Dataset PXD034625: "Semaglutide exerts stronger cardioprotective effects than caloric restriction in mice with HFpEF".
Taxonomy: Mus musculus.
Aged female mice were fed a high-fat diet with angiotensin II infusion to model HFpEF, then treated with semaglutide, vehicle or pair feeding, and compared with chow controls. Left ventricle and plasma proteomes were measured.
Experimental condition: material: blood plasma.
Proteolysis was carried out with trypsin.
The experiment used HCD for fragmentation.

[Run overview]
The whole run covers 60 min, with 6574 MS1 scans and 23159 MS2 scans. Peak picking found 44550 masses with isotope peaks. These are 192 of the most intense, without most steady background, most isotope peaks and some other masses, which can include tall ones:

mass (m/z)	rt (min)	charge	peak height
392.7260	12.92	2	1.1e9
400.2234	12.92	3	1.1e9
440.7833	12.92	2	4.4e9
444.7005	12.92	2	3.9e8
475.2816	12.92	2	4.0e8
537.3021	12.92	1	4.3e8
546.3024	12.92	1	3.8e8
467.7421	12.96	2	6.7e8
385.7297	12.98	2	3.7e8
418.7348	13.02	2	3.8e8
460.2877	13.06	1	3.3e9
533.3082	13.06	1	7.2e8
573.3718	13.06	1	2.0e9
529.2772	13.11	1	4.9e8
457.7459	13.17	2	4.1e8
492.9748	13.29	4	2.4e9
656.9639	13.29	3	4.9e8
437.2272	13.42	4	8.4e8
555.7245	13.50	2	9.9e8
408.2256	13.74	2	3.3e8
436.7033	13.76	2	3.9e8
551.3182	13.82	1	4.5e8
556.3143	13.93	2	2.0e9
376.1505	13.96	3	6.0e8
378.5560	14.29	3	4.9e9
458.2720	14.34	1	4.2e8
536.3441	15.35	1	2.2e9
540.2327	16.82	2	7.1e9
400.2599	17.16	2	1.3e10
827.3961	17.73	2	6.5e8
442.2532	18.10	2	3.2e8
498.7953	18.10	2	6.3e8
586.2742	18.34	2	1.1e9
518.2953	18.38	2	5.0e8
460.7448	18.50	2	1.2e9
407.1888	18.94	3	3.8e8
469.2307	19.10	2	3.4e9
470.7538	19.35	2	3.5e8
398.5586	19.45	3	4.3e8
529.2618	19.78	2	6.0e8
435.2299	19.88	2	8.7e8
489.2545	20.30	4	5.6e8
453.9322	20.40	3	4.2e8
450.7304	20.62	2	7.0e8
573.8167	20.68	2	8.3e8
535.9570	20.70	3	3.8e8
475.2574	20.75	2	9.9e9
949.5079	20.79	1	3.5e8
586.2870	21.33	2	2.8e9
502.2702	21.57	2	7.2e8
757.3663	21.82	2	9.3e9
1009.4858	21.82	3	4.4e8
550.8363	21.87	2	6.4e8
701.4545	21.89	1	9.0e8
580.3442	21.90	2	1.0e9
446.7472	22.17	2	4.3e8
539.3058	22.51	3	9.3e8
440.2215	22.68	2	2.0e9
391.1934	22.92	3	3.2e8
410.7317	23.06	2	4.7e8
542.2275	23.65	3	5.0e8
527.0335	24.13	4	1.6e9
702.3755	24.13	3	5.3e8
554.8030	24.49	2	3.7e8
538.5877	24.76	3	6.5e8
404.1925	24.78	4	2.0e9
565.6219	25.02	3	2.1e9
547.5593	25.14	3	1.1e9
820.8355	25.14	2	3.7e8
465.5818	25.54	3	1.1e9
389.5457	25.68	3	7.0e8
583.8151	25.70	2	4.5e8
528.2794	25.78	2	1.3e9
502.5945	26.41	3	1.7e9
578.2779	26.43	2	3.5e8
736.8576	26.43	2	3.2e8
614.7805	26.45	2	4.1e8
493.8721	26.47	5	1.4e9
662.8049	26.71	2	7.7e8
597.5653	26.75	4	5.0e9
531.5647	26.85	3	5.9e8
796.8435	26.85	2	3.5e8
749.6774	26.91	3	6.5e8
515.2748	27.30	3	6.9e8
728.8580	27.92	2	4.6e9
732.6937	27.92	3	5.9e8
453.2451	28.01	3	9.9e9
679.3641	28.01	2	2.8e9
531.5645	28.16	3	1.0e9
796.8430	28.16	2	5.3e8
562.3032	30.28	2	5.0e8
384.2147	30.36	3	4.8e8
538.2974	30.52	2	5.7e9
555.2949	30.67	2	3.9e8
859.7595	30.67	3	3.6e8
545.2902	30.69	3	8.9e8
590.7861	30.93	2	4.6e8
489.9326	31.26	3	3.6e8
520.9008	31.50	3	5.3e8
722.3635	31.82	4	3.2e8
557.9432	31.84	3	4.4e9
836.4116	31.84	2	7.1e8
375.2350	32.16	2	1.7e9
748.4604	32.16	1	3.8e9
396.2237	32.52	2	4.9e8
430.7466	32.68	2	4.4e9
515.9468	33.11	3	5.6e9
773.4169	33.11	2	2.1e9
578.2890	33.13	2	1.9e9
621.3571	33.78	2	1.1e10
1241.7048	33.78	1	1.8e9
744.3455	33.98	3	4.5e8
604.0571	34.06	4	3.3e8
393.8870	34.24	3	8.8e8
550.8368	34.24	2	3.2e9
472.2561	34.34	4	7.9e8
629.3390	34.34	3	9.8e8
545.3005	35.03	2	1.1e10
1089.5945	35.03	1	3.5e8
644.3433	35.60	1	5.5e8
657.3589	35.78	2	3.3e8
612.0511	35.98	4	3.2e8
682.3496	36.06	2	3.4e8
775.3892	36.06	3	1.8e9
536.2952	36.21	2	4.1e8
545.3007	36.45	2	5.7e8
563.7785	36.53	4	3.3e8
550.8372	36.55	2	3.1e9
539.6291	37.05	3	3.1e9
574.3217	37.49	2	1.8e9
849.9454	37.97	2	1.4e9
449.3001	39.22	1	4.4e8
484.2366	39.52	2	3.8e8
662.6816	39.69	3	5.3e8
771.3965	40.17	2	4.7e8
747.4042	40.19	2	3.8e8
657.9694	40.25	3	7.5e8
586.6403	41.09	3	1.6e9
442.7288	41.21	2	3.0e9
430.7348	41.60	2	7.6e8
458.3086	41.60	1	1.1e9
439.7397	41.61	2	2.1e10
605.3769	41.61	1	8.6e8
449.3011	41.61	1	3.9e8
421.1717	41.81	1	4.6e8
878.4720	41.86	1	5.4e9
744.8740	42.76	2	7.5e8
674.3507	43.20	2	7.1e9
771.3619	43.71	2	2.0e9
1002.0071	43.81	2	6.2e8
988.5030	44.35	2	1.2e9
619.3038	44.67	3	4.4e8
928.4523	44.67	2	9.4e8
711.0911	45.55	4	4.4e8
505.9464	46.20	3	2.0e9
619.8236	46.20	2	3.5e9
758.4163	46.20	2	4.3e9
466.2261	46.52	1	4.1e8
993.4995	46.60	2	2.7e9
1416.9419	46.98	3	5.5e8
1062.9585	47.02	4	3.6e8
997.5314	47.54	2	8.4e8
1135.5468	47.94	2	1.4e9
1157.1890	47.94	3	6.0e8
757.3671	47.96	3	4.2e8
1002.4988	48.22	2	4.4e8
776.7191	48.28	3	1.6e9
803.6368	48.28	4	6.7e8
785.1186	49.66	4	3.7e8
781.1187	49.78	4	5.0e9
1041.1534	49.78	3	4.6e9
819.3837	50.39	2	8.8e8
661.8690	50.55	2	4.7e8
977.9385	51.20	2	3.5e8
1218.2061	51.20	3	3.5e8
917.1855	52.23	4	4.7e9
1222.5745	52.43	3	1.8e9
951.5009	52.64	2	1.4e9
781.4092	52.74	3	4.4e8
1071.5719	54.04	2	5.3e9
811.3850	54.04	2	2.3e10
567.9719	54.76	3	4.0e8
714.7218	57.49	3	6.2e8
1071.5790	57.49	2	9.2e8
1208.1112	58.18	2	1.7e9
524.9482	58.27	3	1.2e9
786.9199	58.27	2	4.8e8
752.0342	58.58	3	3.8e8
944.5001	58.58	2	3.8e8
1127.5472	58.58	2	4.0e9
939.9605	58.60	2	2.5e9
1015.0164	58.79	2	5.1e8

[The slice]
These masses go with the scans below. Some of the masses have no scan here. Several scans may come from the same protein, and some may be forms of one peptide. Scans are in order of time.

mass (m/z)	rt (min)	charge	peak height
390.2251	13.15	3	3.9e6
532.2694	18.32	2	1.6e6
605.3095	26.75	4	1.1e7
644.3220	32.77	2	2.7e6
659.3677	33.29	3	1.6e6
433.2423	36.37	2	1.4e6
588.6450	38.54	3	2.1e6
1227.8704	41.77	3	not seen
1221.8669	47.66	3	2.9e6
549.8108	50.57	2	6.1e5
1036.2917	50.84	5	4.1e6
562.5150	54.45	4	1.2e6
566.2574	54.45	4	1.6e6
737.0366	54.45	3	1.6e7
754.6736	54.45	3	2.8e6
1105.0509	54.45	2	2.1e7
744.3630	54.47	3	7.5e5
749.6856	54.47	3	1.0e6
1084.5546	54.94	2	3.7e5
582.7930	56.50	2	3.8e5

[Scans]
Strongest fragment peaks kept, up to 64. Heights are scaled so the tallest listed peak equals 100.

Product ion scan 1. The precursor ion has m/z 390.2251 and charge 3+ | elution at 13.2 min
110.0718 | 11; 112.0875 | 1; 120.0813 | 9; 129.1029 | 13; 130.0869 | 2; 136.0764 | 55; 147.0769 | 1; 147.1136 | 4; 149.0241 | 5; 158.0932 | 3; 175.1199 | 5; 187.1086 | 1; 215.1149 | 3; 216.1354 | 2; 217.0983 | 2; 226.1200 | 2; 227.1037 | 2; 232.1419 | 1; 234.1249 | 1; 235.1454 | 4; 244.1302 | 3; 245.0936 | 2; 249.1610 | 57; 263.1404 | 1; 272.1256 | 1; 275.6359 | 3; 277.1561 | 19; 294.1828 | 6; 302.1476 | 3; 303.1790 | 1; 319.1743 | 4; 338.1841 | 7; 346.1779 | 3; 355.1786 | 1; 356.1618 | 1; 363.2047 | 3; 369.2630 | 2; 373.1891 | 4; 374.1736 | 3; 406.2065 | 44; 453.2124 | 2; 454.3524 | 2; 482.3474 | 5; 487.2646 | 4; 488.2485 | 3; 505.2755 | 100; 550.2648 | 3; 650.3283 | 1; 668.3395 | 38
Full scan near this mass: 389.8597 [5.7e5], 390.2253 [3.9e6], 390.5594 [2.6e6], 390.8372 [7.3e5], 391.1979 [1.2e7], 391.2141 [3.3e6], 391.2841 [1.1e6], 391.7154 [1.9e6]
Rank 1: RVIIHPDYR
ID confidence: 0.99
From: Complement C1r-A subcomponent (C1ra, Q8CG16) (or a close relative)
Marked peaks: imm. H 110.0718, imm. R-17 112.0875, b2-17(2+) 120.0813, imm. Y 136.0764, y1-17 158.0932, y1 175.1199, y4(2+) 275.6359, y2 338.1841, b3 369.2630, y3 453.2124, a4 454.3524, b4 482.3474, y4 550.2648

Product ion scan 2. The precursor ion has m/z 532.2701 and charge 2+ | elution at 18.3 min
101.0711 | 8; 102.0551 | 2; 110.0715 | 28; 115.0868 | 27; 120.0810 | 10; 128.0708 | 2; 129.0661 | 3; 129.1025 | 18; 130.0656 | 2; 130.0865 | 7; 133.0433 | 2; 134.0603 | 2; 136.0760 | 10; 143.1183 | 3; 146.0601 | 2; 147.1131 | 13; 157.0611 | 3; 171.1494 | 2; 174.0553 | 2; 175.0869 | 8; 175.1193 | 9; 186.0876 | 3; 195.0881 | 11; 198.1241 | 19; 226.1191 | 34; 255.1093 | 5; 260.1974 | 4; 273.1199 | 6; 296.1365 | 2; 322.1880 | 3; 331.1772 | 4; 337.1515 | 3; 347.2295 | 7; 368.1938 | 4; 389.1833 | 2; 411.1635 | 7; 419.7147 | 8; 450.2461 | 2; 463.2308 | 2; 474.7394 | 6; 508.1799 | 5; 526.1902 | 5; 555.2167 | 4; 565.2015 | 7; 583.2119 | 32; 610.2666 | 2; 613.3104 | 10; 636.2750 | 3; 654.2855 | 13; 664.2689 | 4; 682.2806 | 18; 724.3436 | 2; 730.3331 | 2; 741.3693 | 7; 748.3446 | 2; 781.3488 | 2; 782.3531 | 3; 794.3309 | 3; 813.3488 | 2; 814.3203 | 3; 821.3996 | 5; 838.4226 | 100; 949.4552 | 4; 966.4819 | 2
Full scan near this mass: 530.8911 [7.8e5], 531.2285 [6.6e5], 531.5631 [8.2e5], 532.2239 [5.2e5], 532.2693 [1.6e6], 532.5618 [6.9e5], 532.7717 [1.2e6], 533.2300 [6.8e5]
Rank 1: PQPQYQFR
ID confidence: 0.99
From: Complement C1r-A subcomponent (C1ra, Q8CG16) (or a close relative)
Marked peaks: imm. Q 101.0711, imm. F 120.0810, imm. Y 136.0760, y1 175.1193, a2 198.1241, b2 226.1191, y2 322.1880, int(PQY) 389.1833, y6(2+) 419.7147, y3 450.2461, y4 613.3104, b6-18 724.3436, y5 741.3693, y6-17 821.3996, y6 838.4226, y7-17 949.4552, y7 966.4819

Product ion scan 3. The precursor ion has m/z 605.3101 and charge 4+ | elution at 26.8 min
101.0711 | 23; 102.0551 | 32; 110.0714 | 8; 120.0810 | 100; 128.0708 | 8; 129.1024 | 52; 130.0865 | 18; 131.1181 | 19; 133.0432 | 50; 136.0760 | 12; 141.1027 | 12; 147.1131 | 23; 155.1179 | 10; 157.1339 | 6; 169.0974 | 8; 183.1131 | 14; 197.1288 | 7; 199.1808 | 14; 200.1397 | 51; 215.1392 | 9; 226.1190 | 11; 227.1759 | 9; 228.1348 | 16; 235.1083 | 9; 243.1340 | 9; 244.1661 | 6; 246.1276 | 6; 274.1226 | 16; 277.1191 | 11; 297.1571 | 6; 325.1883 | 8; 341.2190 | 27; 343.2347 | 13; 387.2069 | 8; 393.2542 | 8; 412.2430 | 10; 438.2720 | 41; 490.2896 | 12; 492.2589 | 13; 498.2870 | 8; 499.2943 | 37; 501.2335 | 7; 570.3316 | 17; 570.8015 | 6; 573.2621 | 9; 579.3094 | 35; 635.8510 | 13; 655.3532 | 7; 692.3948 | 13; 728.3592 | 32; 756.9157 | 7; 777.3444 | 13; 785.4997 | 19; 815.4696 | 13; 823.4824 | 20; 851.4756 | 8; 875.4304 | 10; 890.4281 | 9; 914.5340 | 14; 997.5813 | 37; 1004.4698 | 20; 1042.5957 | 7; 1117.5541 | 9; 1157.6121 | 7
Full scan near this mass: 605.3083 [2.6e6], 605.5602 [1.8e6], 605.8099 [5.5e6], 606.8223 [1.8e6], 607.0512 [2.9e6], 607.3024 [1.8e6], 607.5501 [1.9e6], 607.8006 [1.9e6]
Rank 1: not identified

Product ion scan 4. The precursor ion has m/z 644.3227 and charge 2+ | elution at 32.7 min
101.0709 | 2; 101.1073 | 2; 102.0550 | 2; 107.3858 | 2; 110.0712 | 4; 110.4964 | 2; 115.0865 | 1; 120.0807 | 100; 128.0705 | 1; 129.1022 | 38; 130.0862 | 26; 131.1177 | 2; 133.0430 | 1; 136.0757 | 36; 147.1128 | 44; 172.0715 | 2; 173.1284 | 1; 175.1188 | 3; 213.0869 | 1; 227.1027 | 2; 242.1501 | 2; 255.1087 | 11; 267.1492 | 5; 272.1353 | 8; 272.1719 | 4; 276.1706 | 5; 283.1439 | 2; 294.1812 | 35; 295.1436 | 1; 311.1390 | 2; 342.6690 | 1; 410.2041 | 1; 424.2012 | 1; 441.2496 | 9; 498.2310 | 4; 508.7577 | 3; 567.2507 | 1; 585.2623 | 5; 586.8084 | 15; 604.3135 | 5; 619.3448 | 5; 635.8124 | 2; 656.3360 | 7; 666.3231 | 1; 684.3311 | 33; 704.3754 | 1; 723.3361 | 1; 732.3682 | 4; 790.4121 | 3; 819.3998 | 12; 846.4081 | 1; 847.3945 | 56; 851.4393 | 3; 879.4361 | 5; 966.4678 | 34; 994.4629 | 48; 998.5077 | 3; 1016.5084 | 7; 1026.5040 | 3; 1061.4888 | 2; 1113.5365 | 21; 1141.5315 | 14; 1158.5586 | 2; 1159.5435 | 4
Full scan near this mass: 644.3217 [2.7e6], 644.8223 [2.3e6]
Rank 1: DRPESVYFFK
ID confidence: 0.99
From: Proteoglycan 4 (Prg4, Q9JM99)
Marked peaks: imm. K 101.1073, imm. E 102.0550, imm. F 120.0807, y1-18 129.1022, y1-17 130.0862, imm. Y 136.0757, y1 147.1128, int(PE) 227.1027, b2-17 255.1087, int(FF-28) 267.1492, b2 272.1353, y2-18 276.1706, int(YF-28) 283.1439, y2 294.1812, int(FF) 295.1436, int(YF) 311.1390, b6(2+) 342.6690, int(VYF) 410.2041, b7(2+) 424.2012, y3 441.2496, b4 498.2310, y8(2+) 508.7577, b5-18 567.2507, b5 585.2623, y9(2+) 586.8084, y4 604.3135, precursor-17(2+) 635.8124, a6 656.3360, b6-18 666.3231, b6 684.3311, int(PESVYF) 723.3361, y6 790.4121, a7 819.3998, b7 847.3945, a8 966.4678, b8 994.4629, y8 1016.5084, a9 1113.5365, b9 1141.5315

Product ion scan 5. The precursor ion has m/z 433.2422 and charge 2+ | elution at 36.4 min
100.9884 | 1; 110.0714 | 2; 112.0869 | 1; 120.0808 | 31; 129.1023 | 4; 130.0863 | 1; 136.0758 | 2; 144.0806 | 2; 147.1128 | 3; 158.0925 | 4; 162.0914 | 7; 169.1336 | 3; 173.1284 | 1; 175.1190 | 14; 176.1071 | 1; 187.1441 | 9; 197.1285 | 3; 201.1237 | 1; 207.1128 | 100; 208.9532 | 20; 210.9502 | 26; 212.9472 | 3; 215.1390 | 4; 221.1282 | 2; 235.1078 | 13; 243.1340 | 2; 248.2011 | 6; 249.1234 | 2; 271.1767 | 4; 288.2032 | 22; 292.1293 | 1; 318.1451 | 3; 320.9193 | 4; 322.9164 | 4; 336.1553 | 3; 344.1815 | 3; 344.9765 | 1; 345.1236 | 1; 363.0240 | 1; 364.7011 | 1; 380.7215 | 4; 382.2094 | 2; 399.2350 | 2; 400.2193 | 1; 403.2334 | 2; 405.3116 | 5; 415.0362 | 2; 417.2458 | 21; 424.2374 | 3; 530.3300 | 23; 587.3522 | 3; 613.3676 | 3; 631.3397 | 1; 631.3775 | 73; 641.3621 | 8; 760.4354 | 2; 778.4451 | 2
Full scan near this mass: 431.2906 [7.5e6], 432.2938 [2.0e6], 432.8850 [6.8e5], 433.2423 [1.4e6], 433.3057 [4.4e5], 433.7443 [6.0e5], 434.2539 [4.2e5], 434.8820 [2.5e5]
Rank 1: SFTIELR
ID confidence: 0.99
From: Carboxypeptidase B2 (Cpb2, Q9JHH6)
Marked peaks: imm. R-17 112.0869, imm. F 120.0808, y1-17 158.0925, y1 175.1190, int(TI-28) 187.1441, int(TI-18) 197.1285, a2 207.1128, int(TI) 215.1390, int(FT-28) 221.1282, b2 235.1078, int(IE) 243.1340, int(FT) 249.1234, y2-17 271.1767, y2 288.2032, b3-18 318.1451, b3 336.1553, int(TIE) 344.1815, y6-18(2+) 380.7215, y3-18 399.2350, y3-17 400.2193, y3 417.2458, precursor-18(2+) 424.2374, y4 530.3300, y5-18 613.3676, y5 631.3775, y6-18 760.4354, y6 778.4451

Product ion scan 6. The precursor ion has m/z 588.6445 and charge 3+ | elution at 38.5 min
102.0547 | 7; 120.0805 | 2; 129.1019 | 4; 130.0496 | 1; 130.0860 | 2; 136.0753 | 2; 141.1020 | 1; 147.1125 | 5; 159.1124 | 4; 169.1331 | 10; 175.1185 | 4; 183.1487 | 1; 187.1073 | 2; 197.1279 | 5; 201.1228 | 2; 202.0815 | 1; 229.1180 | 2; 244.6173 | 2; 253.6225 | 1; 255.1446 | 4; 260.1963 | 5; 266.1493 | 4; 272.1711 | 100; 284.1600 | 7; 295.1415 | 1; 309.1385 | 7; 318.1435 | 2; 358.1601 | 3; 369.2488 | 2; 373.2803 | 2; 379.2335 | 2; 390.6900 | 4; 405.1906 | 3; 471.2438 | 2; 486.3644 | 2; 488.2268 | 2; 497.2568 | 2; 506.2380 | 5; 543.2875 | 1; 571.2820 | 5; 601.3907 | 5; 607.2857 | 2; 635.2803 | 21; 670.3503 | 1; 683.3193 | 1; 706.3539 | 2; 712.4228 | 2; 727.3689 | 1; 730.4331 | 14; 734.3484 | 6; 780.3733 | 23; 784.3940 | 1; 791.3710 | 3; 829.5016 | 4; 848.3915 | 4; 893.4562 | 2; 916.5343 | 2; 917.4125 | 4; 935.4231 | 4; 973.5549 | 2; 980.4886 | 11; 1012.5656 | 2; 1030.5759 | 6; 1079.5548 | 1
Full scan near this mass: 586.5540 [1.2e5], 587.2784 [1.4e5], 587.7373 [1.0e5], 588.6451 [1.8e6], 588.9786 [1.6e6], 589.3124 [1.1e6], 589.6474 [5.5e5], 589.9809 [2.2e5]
Rank 1: RTM[Oxidation]TEVGGSVEDLILK
ID confidence: 0.99
From: Cathepsin D (Ctsd, P18242)
Marked peaks: imm. E 102.0547, y1-18 129.1019, y1-17 130.0860, y1 147.1125, int(GGS) 202.0815, b4-18(2+) 244.6173, b4(2+) 253.6225, y2 260.1963, b5-18(2+) 309.1385, b5(2+) 318.1435, int(EDL) 358.1601, y3 373.2803, b3 405.1906, int(EDLI) 471.2438, y4 486.3644, b4-18 488.2268, b4 506.2380, b5-64 571.2820, y5 601.3907, a5 607.2857, b5 635.2803, b6-64 670.3503, a6 706.3539, y6-18 712.4228, b7-64 727.3689, y6 730.4331, b6 734.3484, b8-64 784.3940, b7 791.3710, y7 829.5016, b8 848.3915, y8 916.5343, b9-18 917.4125, b9 935.4231, y9 973.5549, y10-18 1012.5656, y10 1030.5759

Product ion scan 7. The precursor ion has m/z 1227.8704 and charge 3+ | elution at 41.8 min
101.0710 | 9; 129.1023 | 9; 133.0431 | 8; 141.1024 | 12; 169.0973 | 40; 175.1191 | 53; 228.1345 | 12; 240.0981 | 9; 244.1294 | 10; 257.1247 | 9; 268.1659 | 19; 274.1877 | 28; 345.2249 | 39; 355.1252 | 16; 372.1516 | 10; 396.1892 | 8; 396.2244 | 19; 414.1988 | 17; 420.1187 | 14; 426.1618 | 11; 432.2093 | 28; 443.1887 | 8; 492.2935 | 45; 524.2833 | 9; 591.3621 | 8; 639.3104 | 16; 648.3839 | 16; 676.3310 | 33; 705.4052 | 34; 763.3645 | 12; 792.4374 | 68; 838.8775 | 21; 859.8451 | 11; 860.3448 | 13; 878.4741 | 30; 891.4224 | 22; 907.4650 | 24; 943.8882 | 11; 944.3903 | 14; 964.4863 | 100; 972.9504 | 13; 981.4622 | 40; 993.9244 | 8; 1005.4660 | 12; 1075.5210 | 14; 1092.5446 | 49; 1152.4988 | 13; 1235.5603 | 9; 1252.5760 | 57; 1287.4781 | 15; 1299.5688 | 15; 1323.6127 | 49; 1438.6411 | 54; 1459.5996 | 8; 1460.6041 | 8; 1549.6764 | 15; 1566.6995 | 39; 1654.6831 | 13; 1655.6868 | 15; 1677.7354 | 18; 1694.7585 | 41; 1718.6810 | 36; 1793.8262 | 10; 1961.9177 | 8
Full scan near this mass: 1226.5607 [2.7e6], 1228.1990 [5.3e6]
Rank 1: KDTSPFSQNM[Oxidation]FC[Carbamidomethyl]SGDPAVQQDAC[Carbamidomethyl]QGDSGGVFAVR isolated at M+2
ID confidence: 0.99
From: Complement C1r-A subcomponent (C1ra, Q8CG16) (or a close relative)
Marked peaks: imm. Q 101.0710, imm. C(cam) 133.0431, int(PA-28) 141.1024, int(PA) 169.0973, y1 175.1191, int(VQ) 228.1345, b2 244.1294, int(QQ) 257.1247, int(PAV) 268.1659, y2 274.1877, y3 345.2249, int(QQD) 372.1516, int(PAVQ) 396.2244, b4-18 414.1988, int(C[Carbamidomethyl]SGD) 420.1187, b4 432.2093, int(QQDA) 443.1887, y4 492.2935, int(PAVQQ) 524.2833, y5 591.3621, int(PAVQQD) 639.3104, y6 648.3839, b6 676.3310, y7 705.4052, b7 763.3645, y8 792.4374, y16-18(2+) 838.8775, b15(2+) 859.8451, b15(2+) M+1 860.3448, b8 891.4224, y9 907.4650, b17(2+) 943.8882, b17(2+) M+1 944.3903, y10 964.4863, y19-17(2+) 972.9504, y19(2+) 981.4622, b9 1005.4660, y11-17 1075.5210, y11 1092.5446, b10 1152.4988, y12-17 1235.5603, y12 1252.5760, b11 1299.5688, y13 1323.6127, y14 1438.6411, b12 1459.5996, b12 M+1 1460.6041, y15-17 1549.6764, y15 1566.6995, b15-64 1654.6831, b15-64 M+1 1655.6868, y16-17 1677.7354, y16 1694.7585, b15 1718.6810, y17 1793.8262, y19 1961.9177

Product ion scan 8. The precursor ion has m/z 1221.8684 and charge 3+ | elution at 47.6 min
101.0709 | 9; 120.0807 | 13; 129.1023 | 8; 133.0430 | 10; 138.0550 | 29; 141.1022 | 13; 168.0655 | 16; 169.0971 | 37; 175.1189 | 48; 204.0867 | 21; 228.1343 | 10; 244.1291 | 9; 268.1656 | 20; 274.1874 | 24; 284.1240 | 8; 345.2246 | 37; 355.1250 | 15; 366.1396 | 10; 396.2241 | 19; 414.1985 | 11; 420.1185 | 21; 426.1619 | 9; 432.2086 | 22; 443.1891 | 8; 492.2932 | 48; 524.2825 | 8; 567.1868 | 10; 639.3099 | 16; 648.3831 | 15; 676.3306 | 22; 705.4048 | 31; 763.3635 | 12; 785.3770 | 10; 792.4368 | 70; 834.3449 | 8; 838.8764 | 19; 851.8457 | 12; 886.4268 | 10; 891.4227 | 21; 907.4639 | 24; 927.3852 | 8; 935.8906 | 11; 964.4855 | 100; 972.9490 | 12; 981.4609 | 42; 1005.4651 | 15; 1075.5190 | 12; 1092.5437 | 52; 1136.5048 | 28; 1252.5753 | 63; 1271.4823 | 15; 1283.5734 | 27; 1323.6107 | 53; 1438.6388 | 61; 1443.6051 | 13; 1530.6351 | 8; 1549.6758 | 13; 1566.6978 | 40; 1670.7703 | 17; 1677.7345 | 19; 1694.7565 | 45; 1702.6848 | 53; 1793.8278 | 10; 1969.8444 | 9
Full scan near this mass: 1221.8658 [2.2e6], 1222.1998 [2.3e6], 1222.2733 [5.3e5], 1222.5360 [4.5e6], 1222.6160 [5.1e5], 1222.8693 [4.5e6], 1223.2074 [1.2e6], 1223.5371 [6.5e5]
Rank 1: KDTSPFSQNMFC[Carbamidomethyl]SGDPAVQQDAC[Carbamidomethyl]QGDSGGVFAVR
ID confidence: 0.99
From: Complement C1r-A subcomponent (C1ra, Q8CG16) (or a close relative)
Marked peaks: imm. Q 101.0709, imm. F 120.0807, imm. C(cam) 133.0430, int(PA-28) 141.1022, int(PA) 169.0971, y1 175.1189, int(VQ) 228.1343, b2 244.1291, int(PAV) 268.1656, y2 274.1874, int(DPA) 284.1240, y3 345.2246, int(PAVQ) 396.2241, b4-18 414.1985, int(C[Carbamidomethyl]SGD) 420.1185, b4 432.2086, int(QQDA) 443.1891, y4 492.2932, int(PAVQQ) 524.2825, int(PAVQQD) 639.3099, y6 648.3831, b6 676.3306, y7 705.4048, b7 763.3635, y8 792.4368, y16-18(2+) 838.8764, b15(2+) 851.8457, b8 891.4227, y9 907.4639, b17-17(2+) 927.3852, b17(2+) 935.8906, y10 964.4855, y19-17(2+) 972.9490, y19(2+) 981.4609, b9 1005.4651, y11-17 1075.5190, y11 1092.5437, b10 1136.5048, y12 1252.5753, b11 1283.5734, y13 1323.6107, y14 1438.6388, b12 1443.6051, b13 1530.6351, y15-17 1549.6758, y15 1566.6978, y16-17 1677.7345, y16 1694.7565, b15 1702.6848, y17 1793.8278, b18 1969.8444

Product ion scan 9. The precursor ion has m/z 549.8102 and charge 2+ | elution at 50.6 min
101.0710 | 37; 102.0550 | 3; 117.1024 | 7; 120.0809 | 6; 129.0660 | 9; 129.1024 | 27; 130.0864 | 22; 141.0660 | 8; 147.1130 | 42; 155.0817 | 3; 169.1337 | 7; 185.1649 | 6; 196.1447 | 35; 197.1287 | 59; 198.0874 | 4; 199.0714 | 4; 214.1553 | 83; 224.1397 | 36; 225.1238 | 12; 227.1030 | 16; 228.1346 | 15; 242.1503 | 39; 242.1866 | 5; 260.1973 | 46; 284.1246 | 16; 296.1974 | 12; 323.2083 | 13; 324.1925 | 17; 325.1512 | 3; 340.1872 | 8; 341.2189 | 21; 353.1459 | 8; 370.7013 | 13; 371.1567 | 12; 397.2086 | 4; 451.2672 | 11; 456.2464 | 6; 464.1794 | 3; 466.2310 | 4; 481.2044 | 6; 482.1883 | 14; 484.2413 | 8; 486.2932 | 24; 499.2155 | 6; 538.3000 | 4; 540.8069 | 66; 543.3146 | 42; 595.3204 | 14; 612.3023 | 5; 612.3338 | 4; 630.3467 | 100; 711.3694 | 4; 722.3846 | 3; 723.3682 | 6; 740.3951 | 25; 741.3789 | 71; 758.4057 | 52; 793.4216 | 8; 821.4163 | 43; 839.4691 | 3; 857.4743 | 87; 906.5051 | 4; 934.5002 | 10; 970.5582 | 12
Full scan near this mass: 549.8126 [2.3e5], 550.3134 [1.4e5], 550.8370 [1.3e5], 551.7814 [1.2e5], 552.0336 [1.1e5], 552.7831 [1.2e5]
Rank 1: QLVQSGPELK
ID confidence: 0.99
From: Igh protein (Igh, Q99LA6)
Marked peaks: a1 101.0710, imm. E 102.0550, y1-18 129.1024, y1-17 130.0864, y1 147.1130, int(GP) 155.0817, a2 214.1553, b2-18 224.1397, b2-17 225.1238, int(PE) 227.1030, int(VQ) 228.1346, b2 242.1503, y2-18 242.1866, y2 260.1973, int(GPE) 284.1246, b3-18 323.2083, b3-17 324.1925, int(PEL) 340.1872, b3 341.2189, y7-18(2+) 370.7013, int(SGPE) 371.1567, int(GPEL) 397.2086, b4-18 451.2672, y4 486.2932, b5-18 538.3000, precursor-18(2+) 540.8069, y5 543.3146, b6-18 595.3204, y6-18 612.3338, y6 630.3467, y7-18 740.3951, y7-17 741.3789, y7 758.4057, b8-18 821.4163, y8-18 839.4691, y8 857.4743, b9-18 934.5002, y9 970.5582

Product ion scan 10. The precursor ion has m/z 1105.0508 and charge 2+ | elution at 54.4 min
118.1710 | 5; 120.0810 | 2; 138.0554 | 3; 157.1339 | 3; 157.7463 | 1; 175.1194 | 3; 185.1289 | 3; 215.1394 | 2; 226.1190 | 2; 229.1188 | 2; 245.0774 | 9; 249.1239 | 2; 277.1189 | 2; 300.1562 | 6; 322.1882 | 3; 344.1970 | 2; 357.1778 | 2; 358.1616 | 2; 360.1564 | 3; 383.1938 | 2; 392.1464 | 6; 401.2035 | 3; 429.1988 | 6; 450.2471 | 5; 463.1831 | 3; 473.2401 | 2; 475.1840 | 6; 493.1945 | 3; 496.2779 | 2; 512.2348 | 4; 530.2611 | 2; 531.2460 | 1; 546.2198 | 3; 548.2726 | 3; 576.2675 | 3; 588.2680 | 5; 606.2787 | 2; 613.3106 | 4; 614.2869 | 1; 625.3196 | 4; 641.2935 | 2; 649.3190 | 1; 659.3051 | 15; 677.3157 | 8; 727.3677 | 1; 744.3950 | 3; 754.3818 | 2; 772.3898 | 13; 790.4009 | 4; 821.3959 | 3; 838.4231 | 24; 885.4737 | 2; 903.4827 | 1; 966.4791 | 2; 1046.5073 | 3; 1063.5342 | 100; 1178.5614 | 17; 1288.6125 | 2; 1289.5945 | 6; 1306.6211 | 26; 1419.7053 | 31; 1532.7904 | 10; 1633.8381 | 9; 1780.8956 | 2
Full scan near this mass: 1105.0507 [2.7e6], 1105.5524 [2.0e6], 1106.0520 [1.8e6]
Compared with scan 2, the neutral mass is about 1145.56 Da heavier. Shared peaks include that scan's y1, y2, y3, y4, y6 and y7.
Rank 1: ALDEFTIIQDPQPQYQFR
ID confidence: 0.99
From: Complement C1r-A subcomponent (C1ra, Q8CG16) (or a close relative)
Marked peaks: imm. F 120.0810, a2 157.1339, y1 175.1194, b2 185.1289, int(TI) 215.1394, int(PQ) 226.1190, int(LD) 229.1188, int(DE) 245.0774, int(FT) 249.1239, int(EF) 277.1189, b3 300.1562, y2 322.1882, int(IQD) 357.1778, int(LDE) 358.1616, int(DEF) 392.1464, a4 401.2035, b4 429.1988, y3 450.2471, int(DEFT) 493.1945, a5 548.2726, b5 576.2675, y4 613.3106, a6 649.3190, b6-18 659.3051, b6 677.3157, b7-18 772.3898, b7 790.4009, y6-17 821.3959, y6 838.4231, b8-18 885.4737, b8 903.4827, y7 966.4791, y8-17 1046.5073, y8 1063.5342, y9 1178.5614, y10-18 1288.6125, y10-17 1289.5945, y10 1306.6211, y11 1419.7053, y12 1532.7904, y13 1633.8381, y14 1780.8956

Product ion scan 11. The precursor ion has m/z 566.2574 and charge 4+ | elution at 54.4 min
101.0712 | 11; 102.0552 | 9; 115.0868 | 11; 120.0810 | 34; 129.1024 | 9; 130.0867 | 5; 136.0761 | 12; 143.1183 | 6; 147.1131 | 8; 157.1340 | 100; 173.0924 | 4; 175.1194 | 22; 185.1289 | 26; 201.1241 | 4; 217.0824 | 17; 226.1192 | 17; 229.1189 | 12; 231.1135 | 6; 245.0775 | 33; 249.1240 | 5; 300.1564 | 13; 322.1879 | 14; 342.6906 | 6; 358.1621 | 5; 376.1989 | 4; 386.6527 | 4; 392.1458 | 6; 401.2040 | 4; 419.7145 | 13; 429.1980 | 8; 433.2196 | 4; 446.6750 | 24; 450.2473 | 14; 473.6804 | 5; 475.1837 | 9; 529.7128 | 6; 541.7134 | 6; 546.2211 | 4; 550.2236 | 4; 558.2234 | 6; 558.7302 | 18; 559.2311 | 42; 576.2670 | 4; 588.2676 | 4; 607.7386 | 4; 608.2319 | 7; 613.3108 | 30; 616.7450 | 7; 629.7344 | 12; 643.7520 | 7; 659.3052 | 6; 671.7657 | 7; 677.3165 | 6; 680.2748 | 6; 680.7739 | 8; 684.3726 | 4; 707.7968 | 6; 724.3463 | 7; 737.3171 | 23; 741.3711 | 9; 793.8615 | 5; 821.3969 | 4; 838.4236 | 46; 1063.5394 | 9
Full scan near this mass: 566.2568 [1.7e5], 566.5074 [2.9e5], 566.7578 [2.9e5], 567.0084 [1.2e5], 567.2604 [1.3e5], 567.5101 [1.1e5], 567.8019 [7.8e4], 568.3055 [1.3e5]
Relative to scan 10, the neutral mass is about 52.91 Da heavier. The peaks in common include that scan's b5, b6, y1, y2, y3, y4, y6 and y8.
Rank 1: ALDEFTIIQDPQPQYQFR, carrying an iron(III) ion in place of three protons (+52.911 Da) at an undetermined site
ID confidence: 0.90
From: Complement C1r-A subcomponent (C1ra, Q8CG16) (or a close relative)
Marked peaks: imm. Q 101.0712, imm. E 102.0552, imm. F 120.0810, imm. Y 136.0761, a2 157.1340, y1 175.1194, b2 185.1289, int(LD-28) 201.1241, int(DE-28) 217.0824, int(PQ) 226.1192, int(LD) 229.1189, int(FT-18) 231.1135, int(DE) 245.0775, int(FT) 249.1240, b3 300.1564, y2 322.1879, int(LDE) 358.1621, int(DEF) 392.1458, a4 401.2040, y6(2+) 419.7145, b4 429.1980, y3-17 433.2196, y3 450.2473, b5 576.2670, y4 613.3108, b6-18 659.3052, b6 677.3165, y10(2+) 680.2748, y10(2+) M+1 680.7739, y5-17 724.3463, y5 741.3711, y6-17 821.3969, y6 838.4236, y8 1063.5394

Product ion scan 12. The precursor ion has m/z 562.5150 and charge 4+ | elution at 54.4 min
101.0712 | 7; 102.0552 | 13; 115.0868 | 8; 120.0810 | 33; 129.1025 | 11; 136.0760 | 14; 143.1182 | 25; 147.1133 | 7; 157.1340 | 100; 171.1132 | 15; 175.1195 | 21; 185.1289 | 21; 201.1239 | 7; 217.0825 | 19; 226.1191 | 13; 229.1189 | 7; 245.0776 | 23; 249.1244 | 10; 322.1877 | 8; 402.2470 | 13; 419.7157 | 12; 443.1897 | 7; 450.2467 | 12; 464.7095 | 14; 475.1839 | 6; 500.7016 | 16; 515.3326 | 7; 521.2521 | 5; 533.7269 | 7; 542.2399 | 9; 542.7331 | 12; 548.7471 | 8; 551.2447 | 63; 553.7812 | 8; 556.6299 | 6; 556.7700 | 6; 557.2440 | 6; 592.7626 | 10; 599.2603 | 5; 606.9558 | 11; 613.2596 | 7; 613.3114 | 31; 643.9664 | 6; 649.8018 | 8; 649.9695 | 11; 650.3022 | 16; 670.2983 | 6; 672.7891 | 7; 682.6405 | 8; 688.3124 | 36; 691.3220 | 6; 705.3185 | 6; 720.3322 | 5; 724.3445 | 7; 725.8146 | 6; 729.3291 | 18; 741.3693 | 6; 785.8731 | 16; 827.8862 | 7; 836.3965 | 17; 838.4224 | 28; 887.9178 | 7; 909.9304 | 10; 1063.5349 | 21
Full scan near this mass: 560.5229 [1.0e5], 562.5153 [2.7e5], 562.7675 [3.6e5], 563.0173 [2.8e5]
Relative to scan 10, this peptide measures about 37.94 Da heavier. Recurring here: scan 10's b2, y1, y2, y3, y4, y6 and y8.
Rank 1: ALDEFTIIQDPQPQYQFR with a calcium ion in place of two protons (+37.947 Da); the site is not settled
ID confidence: 0.90
From: Complement C1r-A subcomponent (C1ra, Q8CG16) (or a close relative)
Marked peaks: imm. Q 101.0712, imm. E 102.0552, imm. F 120.0810, imm. Y 136.0760, a2 157.1340, y1 175.1195, b2 185.1289, int(LD-28) 201.1239, int(DE-28) 217.0825, int(PQ) 226.1191, int(LD) 229.1189, int(DE) 245.0776, int(FT) 249.1244, y2 322.1877, y6(2+) 419.7157, y3 450.2467, y4 613.3114, y10(2+) 672.7891, y5-17 724.3445, y11(2+) 729.3291, y5 741.3693, y12(2+) 785.8731, y13-17(2+) 827.8862, y13(2+) 836.3965, y6 838.4224, y14(2+) 909.9304, y8 1063.5349

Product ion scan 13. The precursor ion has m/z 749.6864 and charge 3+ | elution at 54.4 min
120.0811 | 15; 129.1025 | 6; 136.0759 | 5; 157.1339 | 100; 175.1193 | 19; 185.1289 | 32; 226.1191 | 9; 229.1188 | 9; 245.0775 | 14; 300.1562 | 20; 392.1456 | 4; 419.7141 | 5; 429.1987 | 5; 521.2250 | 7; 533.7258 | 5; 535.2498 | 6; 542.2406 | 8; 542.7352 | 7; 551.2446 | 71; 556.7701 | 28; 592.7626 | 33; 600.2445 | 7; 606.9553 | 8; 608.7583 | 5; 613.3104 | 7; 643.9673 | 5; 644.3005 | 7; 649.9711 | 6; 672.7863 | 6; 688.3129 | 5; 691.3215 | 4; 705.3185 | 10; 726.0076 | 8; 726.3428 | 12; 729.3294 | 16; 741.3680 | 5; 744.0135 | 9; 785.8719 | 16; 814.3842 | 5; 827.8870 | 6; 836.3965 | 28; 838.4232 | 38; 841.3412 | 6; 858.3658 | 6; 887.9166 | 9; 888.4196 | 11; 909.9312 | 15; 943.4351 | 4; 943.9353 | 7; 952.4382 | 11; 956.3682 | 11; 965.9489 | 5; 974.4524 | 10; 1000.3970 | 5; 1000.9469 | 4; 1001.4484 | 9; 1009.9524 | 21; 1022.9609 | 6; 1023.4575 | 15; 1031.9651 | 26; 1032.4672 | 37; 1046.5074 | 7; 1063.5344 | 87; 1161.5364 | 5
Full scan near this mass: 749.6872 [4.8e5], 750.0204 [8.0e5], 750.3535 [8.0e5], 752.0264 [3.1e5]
Against scan 10, the neutral mass is about 37.95 Da heavier. The peaks in common include that scan's b2, b3, b4, y1, y4, y6 and y8.
Rank 1: ALDEFTIIQDPQPQYQFR, carrying a potassium ion in place of a proton (+37.956 Da) at an undetermined site
ID confidence: 0.90
From: Complement C1r-A subcomponent (C1ra, Q8CG16) (or a close relative)
Marked peaks: imm. F 120.0811, imm. Y 136.0759, a2 157.1339, y1 175.1193, b2 185.1289, int(PQ) 226.1191, int(LD) 229.1188, int(DE) 245.0775, b3 300.1562, int(DEF) 392.1456, y6(2+) 419.7141, b4 429.1987, y9-17(2+) 600.2445, y9(2+) 608.7583, y4 613.3104, y15(3+) 649.9711, y10(2+) 672.7863, y16(3+) 688.3129, y17(3+) 726.0076, y17(3+) M+1 726.3428, y11(2+) 729.3294, y5 741.3680, precursor-17(3+) 744.0135, y12(2+) 785.8719, y13-17(2+) 827.8870, y13(2+) 836.3965, y6 838.4232, y14(2+) 909.9312, y15-17(2+) 965.9489, y15(2+) 974.4524, y16-18(2+) 1022.9609, y16-17(2+) 1023.4575, y16(2+) 1031.9651, y16(2+) M+1 1032.4672, y8-17 1046.5074, y8 1063.5344

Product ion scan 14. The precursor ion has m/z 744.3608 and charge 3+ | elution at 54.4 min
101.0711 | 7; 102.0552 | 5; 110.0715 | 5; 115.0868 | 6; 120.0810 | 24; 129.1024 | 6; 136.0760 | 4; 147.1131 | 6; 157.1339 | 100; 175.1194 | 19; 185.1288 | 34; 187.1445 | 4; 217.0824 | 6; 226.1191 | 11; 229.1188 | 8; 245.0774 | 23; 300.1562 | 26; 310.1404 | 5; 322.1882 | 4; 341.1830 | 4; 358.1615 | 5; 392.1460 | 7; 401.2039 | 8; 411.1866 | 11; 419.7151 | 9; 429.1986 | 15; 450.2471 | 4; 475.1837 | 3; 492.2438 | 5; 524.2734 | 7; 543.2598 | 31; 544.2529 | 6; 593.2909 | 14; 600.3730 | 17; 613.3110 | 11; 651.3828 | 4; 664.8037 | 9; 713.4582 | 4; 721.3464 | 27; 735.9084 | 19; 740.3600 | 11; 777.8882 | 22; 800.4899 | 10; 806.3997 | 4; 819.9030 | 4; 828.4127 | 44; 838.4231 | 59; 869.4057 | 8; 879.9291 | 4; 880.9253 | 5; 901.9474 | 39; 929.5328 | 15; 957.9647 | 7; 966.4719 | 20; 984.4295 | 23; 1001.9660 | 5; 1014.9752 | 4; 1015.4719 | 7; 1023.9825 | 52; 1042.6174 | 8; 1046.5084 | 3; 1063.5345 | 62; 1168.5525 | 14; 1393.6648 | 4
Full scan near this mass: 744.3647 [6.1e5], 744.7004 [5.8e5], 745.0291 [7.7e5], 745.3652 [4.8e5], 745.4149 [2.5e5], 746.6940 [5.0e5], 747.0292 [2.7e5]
Against scan 10, the neutral mass is about 21.97 Da heavier. Shared peaks include that scan's b3, b4, y1, y2, y3, y4, y6 and y8.
Rank 1: ALDEFTIIQDPQPQYQFR plus a sodium ion in place of a proton (+21.982 Da), site not determined
ID confidence: 0.90
From: Complement C1r-A subcomponent (C1ra, Q8CG16) (or a close relative)
Marked peaks: imm. Q 101.0711, imm. E 102.0552, imm. F 120.0810, imm. Y 136.0760, a2 157.1339, y1 175.1194, b2 185.1288, int(DE-28) 217.0824, int(PQ) 226.1191, int(LD) 229.1188, int(DE) 245.0774, b3 300.1562, y2 322.1882, int(LDE) 358.1615, int(DEF) 392.1460, a4 401.2039, b4-18 411.1866, y6(2+) 419.7151, b4 429.1986, y3 450.2471, int(IIQD[Cation:Na]) 492.2438, y4 613.3110, y10(2+) 664.8037, y11(2+) 721.3464, y12(2+) 777.8882, y13-17(2+) 819.9030, y13(2+) 828.4127, y6 838.4231, y14(2+) 901.9474, y15-17(2+) 957.9647, y16-18(2+) 1014.9752, y16-17(2+) 1015.4719, y16(2+) 1023.9825, y8-17 1046.5084, y8 1063.5345, b10 1168.5525, b12 1393.6648

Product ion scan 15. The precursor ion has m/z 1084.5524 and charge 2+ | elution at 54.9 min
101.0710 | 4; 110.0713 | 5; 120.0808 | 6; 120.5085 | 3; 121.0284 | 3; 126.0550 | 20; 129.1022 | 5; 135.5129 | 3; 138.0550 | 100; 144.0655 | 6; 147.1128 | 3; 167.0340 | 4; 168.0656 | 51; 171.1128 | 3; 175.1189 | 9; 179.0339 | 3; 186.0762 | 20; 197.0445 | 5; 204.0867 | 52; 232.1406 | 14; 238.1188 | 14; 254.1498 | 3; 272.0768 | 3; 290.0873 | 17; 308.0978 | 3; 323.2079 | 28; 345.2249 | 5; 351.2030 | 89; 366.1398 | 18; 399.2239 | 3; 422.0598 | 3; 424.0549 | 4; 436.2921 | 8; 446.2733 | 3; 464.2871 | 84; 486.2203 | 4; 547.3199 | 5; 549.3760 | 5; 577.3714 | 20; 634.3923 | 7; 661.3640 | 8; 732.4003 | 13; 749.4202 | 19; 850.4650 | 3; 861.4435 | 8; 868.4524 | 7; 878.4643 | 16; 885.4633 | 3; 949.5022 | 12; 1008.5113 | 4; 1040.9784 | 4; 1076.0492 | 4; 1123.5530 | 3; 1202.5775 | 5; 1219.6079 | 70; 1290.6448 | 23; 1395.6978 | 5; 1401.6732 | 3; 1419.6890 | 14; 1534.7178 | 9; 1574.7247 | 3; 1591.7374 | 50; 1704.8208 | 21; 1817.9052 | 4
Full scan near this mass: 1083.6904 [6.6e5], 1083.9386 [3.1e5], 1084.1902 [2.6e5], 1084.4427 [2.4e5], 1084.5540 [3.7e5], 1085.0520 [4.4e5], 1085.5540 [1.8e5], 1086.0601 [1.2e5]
Rank 1: [Delta:H(2)C(2)]-PGGLLLGDEAPNFEANTTIGR
ID confidence: 0.90
From: Peroxiredoxin-6 (Prdx6, O08709)
Marked peaks: imm. F 120.0808, int(GL) 171.1128, y1 175.1189, y2 232.1406, b3 238.1188, a4 323.2079, y3 345.2249, b4 351.2030, int(LLGD) 399.2239, a5 436.2921, y4 446.2733, b5 464.2871, y5 547.3199, a6 549.3760, b6 577.3714, b7 634.3923, y6 661.3640, y7 732.4003, b8 749.4202, a9 850.4650, y8 861.4435, b9 878.4643, b10 949.5022, y9 1008.5113, precursor-17(2+) 1076.0492, y11-17 1202.5775, y11 1219.6079, y12 1290.6448, y13-18 1401.6732, y13 1419.6890, y14 1534.7178, y15 1591.7374, y16 1704.8208, y17 1817.9052

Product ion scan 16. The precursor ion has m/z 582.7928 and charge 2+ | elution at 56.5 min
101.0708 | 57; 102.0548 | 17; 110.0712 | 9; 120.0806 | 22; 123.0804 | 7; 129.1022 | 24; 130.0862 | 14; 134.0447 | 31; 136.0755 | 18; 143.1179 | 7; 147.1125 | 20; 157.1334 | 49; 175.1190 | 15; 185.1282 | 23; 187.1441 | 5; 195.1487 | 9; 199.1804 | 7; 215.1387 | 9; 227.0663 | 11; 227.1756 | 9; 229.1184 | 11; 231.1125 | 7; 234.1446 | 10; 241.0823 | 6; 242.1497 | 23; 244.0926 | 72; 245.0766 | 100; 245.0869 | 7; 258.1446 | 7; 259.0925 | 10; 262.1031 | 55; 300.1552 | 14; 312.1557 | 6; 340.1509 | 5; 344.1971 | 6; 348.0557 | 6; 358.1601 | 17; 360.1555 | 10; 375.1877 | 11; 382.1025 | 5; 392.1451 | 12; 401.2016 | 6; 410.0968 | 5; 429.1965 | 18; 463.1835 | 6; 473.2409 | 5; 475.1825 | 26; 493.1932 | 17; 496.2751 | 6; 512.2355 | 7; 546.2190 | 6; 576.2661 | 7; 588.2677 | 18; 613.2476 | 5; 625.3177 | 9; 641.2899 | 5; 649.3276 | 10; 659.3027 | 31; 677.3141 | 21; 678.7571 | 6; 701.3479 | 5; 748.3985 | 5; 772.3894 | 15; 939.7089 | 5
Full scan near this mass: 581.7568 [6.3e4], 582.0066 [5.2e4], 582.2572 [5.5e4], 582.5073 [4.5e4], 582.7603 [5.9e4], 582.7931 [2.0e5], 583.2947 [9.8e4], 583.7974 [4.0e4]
Compared with scan 10, the neutral mass is about 1044.52 Da lighter. Recurring here: scan 10's b2, b3, b4, b5 and b6. Shifted by that mass: scan 10's y9 to 134.0447 (y1 here), y10 to 262.1031 (y2 here), y11 to 375.1877 (y3 here).
Rank 1: ALDEFTIIQD
ID confidence: 0.99
From: Complement C1r-A subcomponent (C1ra, Q8CG16) (or a close relative)
Marked peaks: imm. Q 101.0708, imm. E 102.0548, imm. F 120.0806, y1 134.0447, a2 157.1334, b2 185.1282, int(TI-28) 187.1441, int(II-28) 199.1804, int(TI) 215.1387, int(II) 227.1756, int(LD) 229.1184, int(IQ) 242.1497, y2-18 244.0926, y2-17 245.0766, y2 262.1031, b3 300.1552, y3-17 358.1601, y3 375.1877, int(DEF) 392.1451, a4 401.2016, b4 429.1965, int(DEFT) 493.1932, b5 576.2661, b6-18 659.3027, b6 677.3141, b7-18 772.3894

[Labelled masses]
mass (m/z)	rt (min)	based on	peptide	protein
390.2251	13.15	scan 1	RVIIHPDYR	C1ra (or a close relative)
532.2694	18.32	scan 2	PQPQYQFR	C1ra (or a close relative)
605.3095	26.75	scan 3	unlabelled	-
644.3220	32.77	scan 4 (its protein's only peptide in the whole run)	DRPESVYFFK	Prg4 (rests on one peptide)
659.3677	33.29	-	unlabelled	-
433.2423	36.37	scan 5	SFTIELR	Cpb2
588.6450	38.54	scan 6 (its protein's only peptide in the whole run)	RTM[Oxidation]TEVGGSVEDLILK	Ctsd (rests on one peptide)
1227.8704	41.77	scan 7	KDTSPFSQNM[Oxidation]FC[Carbamidomethyl]SGDPAVQQDAC[Carbamidomethyl]QGDSGGVFAVR isolated at M+2	C1ra (or a close relative)
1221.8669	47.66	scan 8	KDTSPFSQNMFC[Carbamidomethyl]SGDPAVQQDAC[Carbamidomethyl]QGDSGGVFAVR	C1ra (or a close relative)
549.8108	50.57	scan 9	QLVQSGPELK	Igh
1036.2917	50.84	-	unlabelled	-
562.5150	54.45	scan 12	ALDEFTIIQDPQPQYQFR with a calcium ion in place of two protons (+37.947 Da) (unlocalised)	C1ra (or a close relative)
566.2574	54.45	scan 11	ALDEFTIIQDPQPQYQFR + an iron(III) ion in place of three protons (+52.911 Da) (site open)	C1ra (or a close relative)
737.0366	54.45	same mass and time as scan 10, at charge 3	ALDEFTIIQDPQPQYQFR	C1ra (or a close relative)
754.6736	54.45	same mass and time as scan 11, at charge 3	ALDEFTIIQDPQPQYQFR + an iron(III) ion in place of three protons (+52.911 Da) (site open)	C1ra (or a close relative)
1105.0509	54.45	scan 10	ALDEFTIIQDPQPQYQFR	C1ra (or a close relative)
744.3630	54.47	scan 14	ALDEFTIIQDPQPQYQFR with a sodium ion in place of a proton (+21.982 Da) (unlocalised)	C1ra (or a close relative)
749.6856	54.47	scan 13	ALDEFTIIQDPQPQYQFR and a potassium ion in place of a proton (+37.956 Da), position not fixed by the fragments	C1ra (or a close relative)
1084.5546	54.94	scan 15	[Delta:H(2)C(2)]-PGGLLLGDEAPNFEANTTIGR	Prdx6
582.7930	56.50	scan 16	ALDEFTIIQD	C1ra (or a close relative)

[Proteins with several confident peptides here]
- Scans 1, 2, 7, 8, 10, 11, 12, 13, 14 and 16: 5 peptides of Complement C1r-A subcomponent (C1ra, Q8CG16). These scans cover residues 313-330, 541-549 and 630-663 of its 707 residues. Each could also come from a close relative.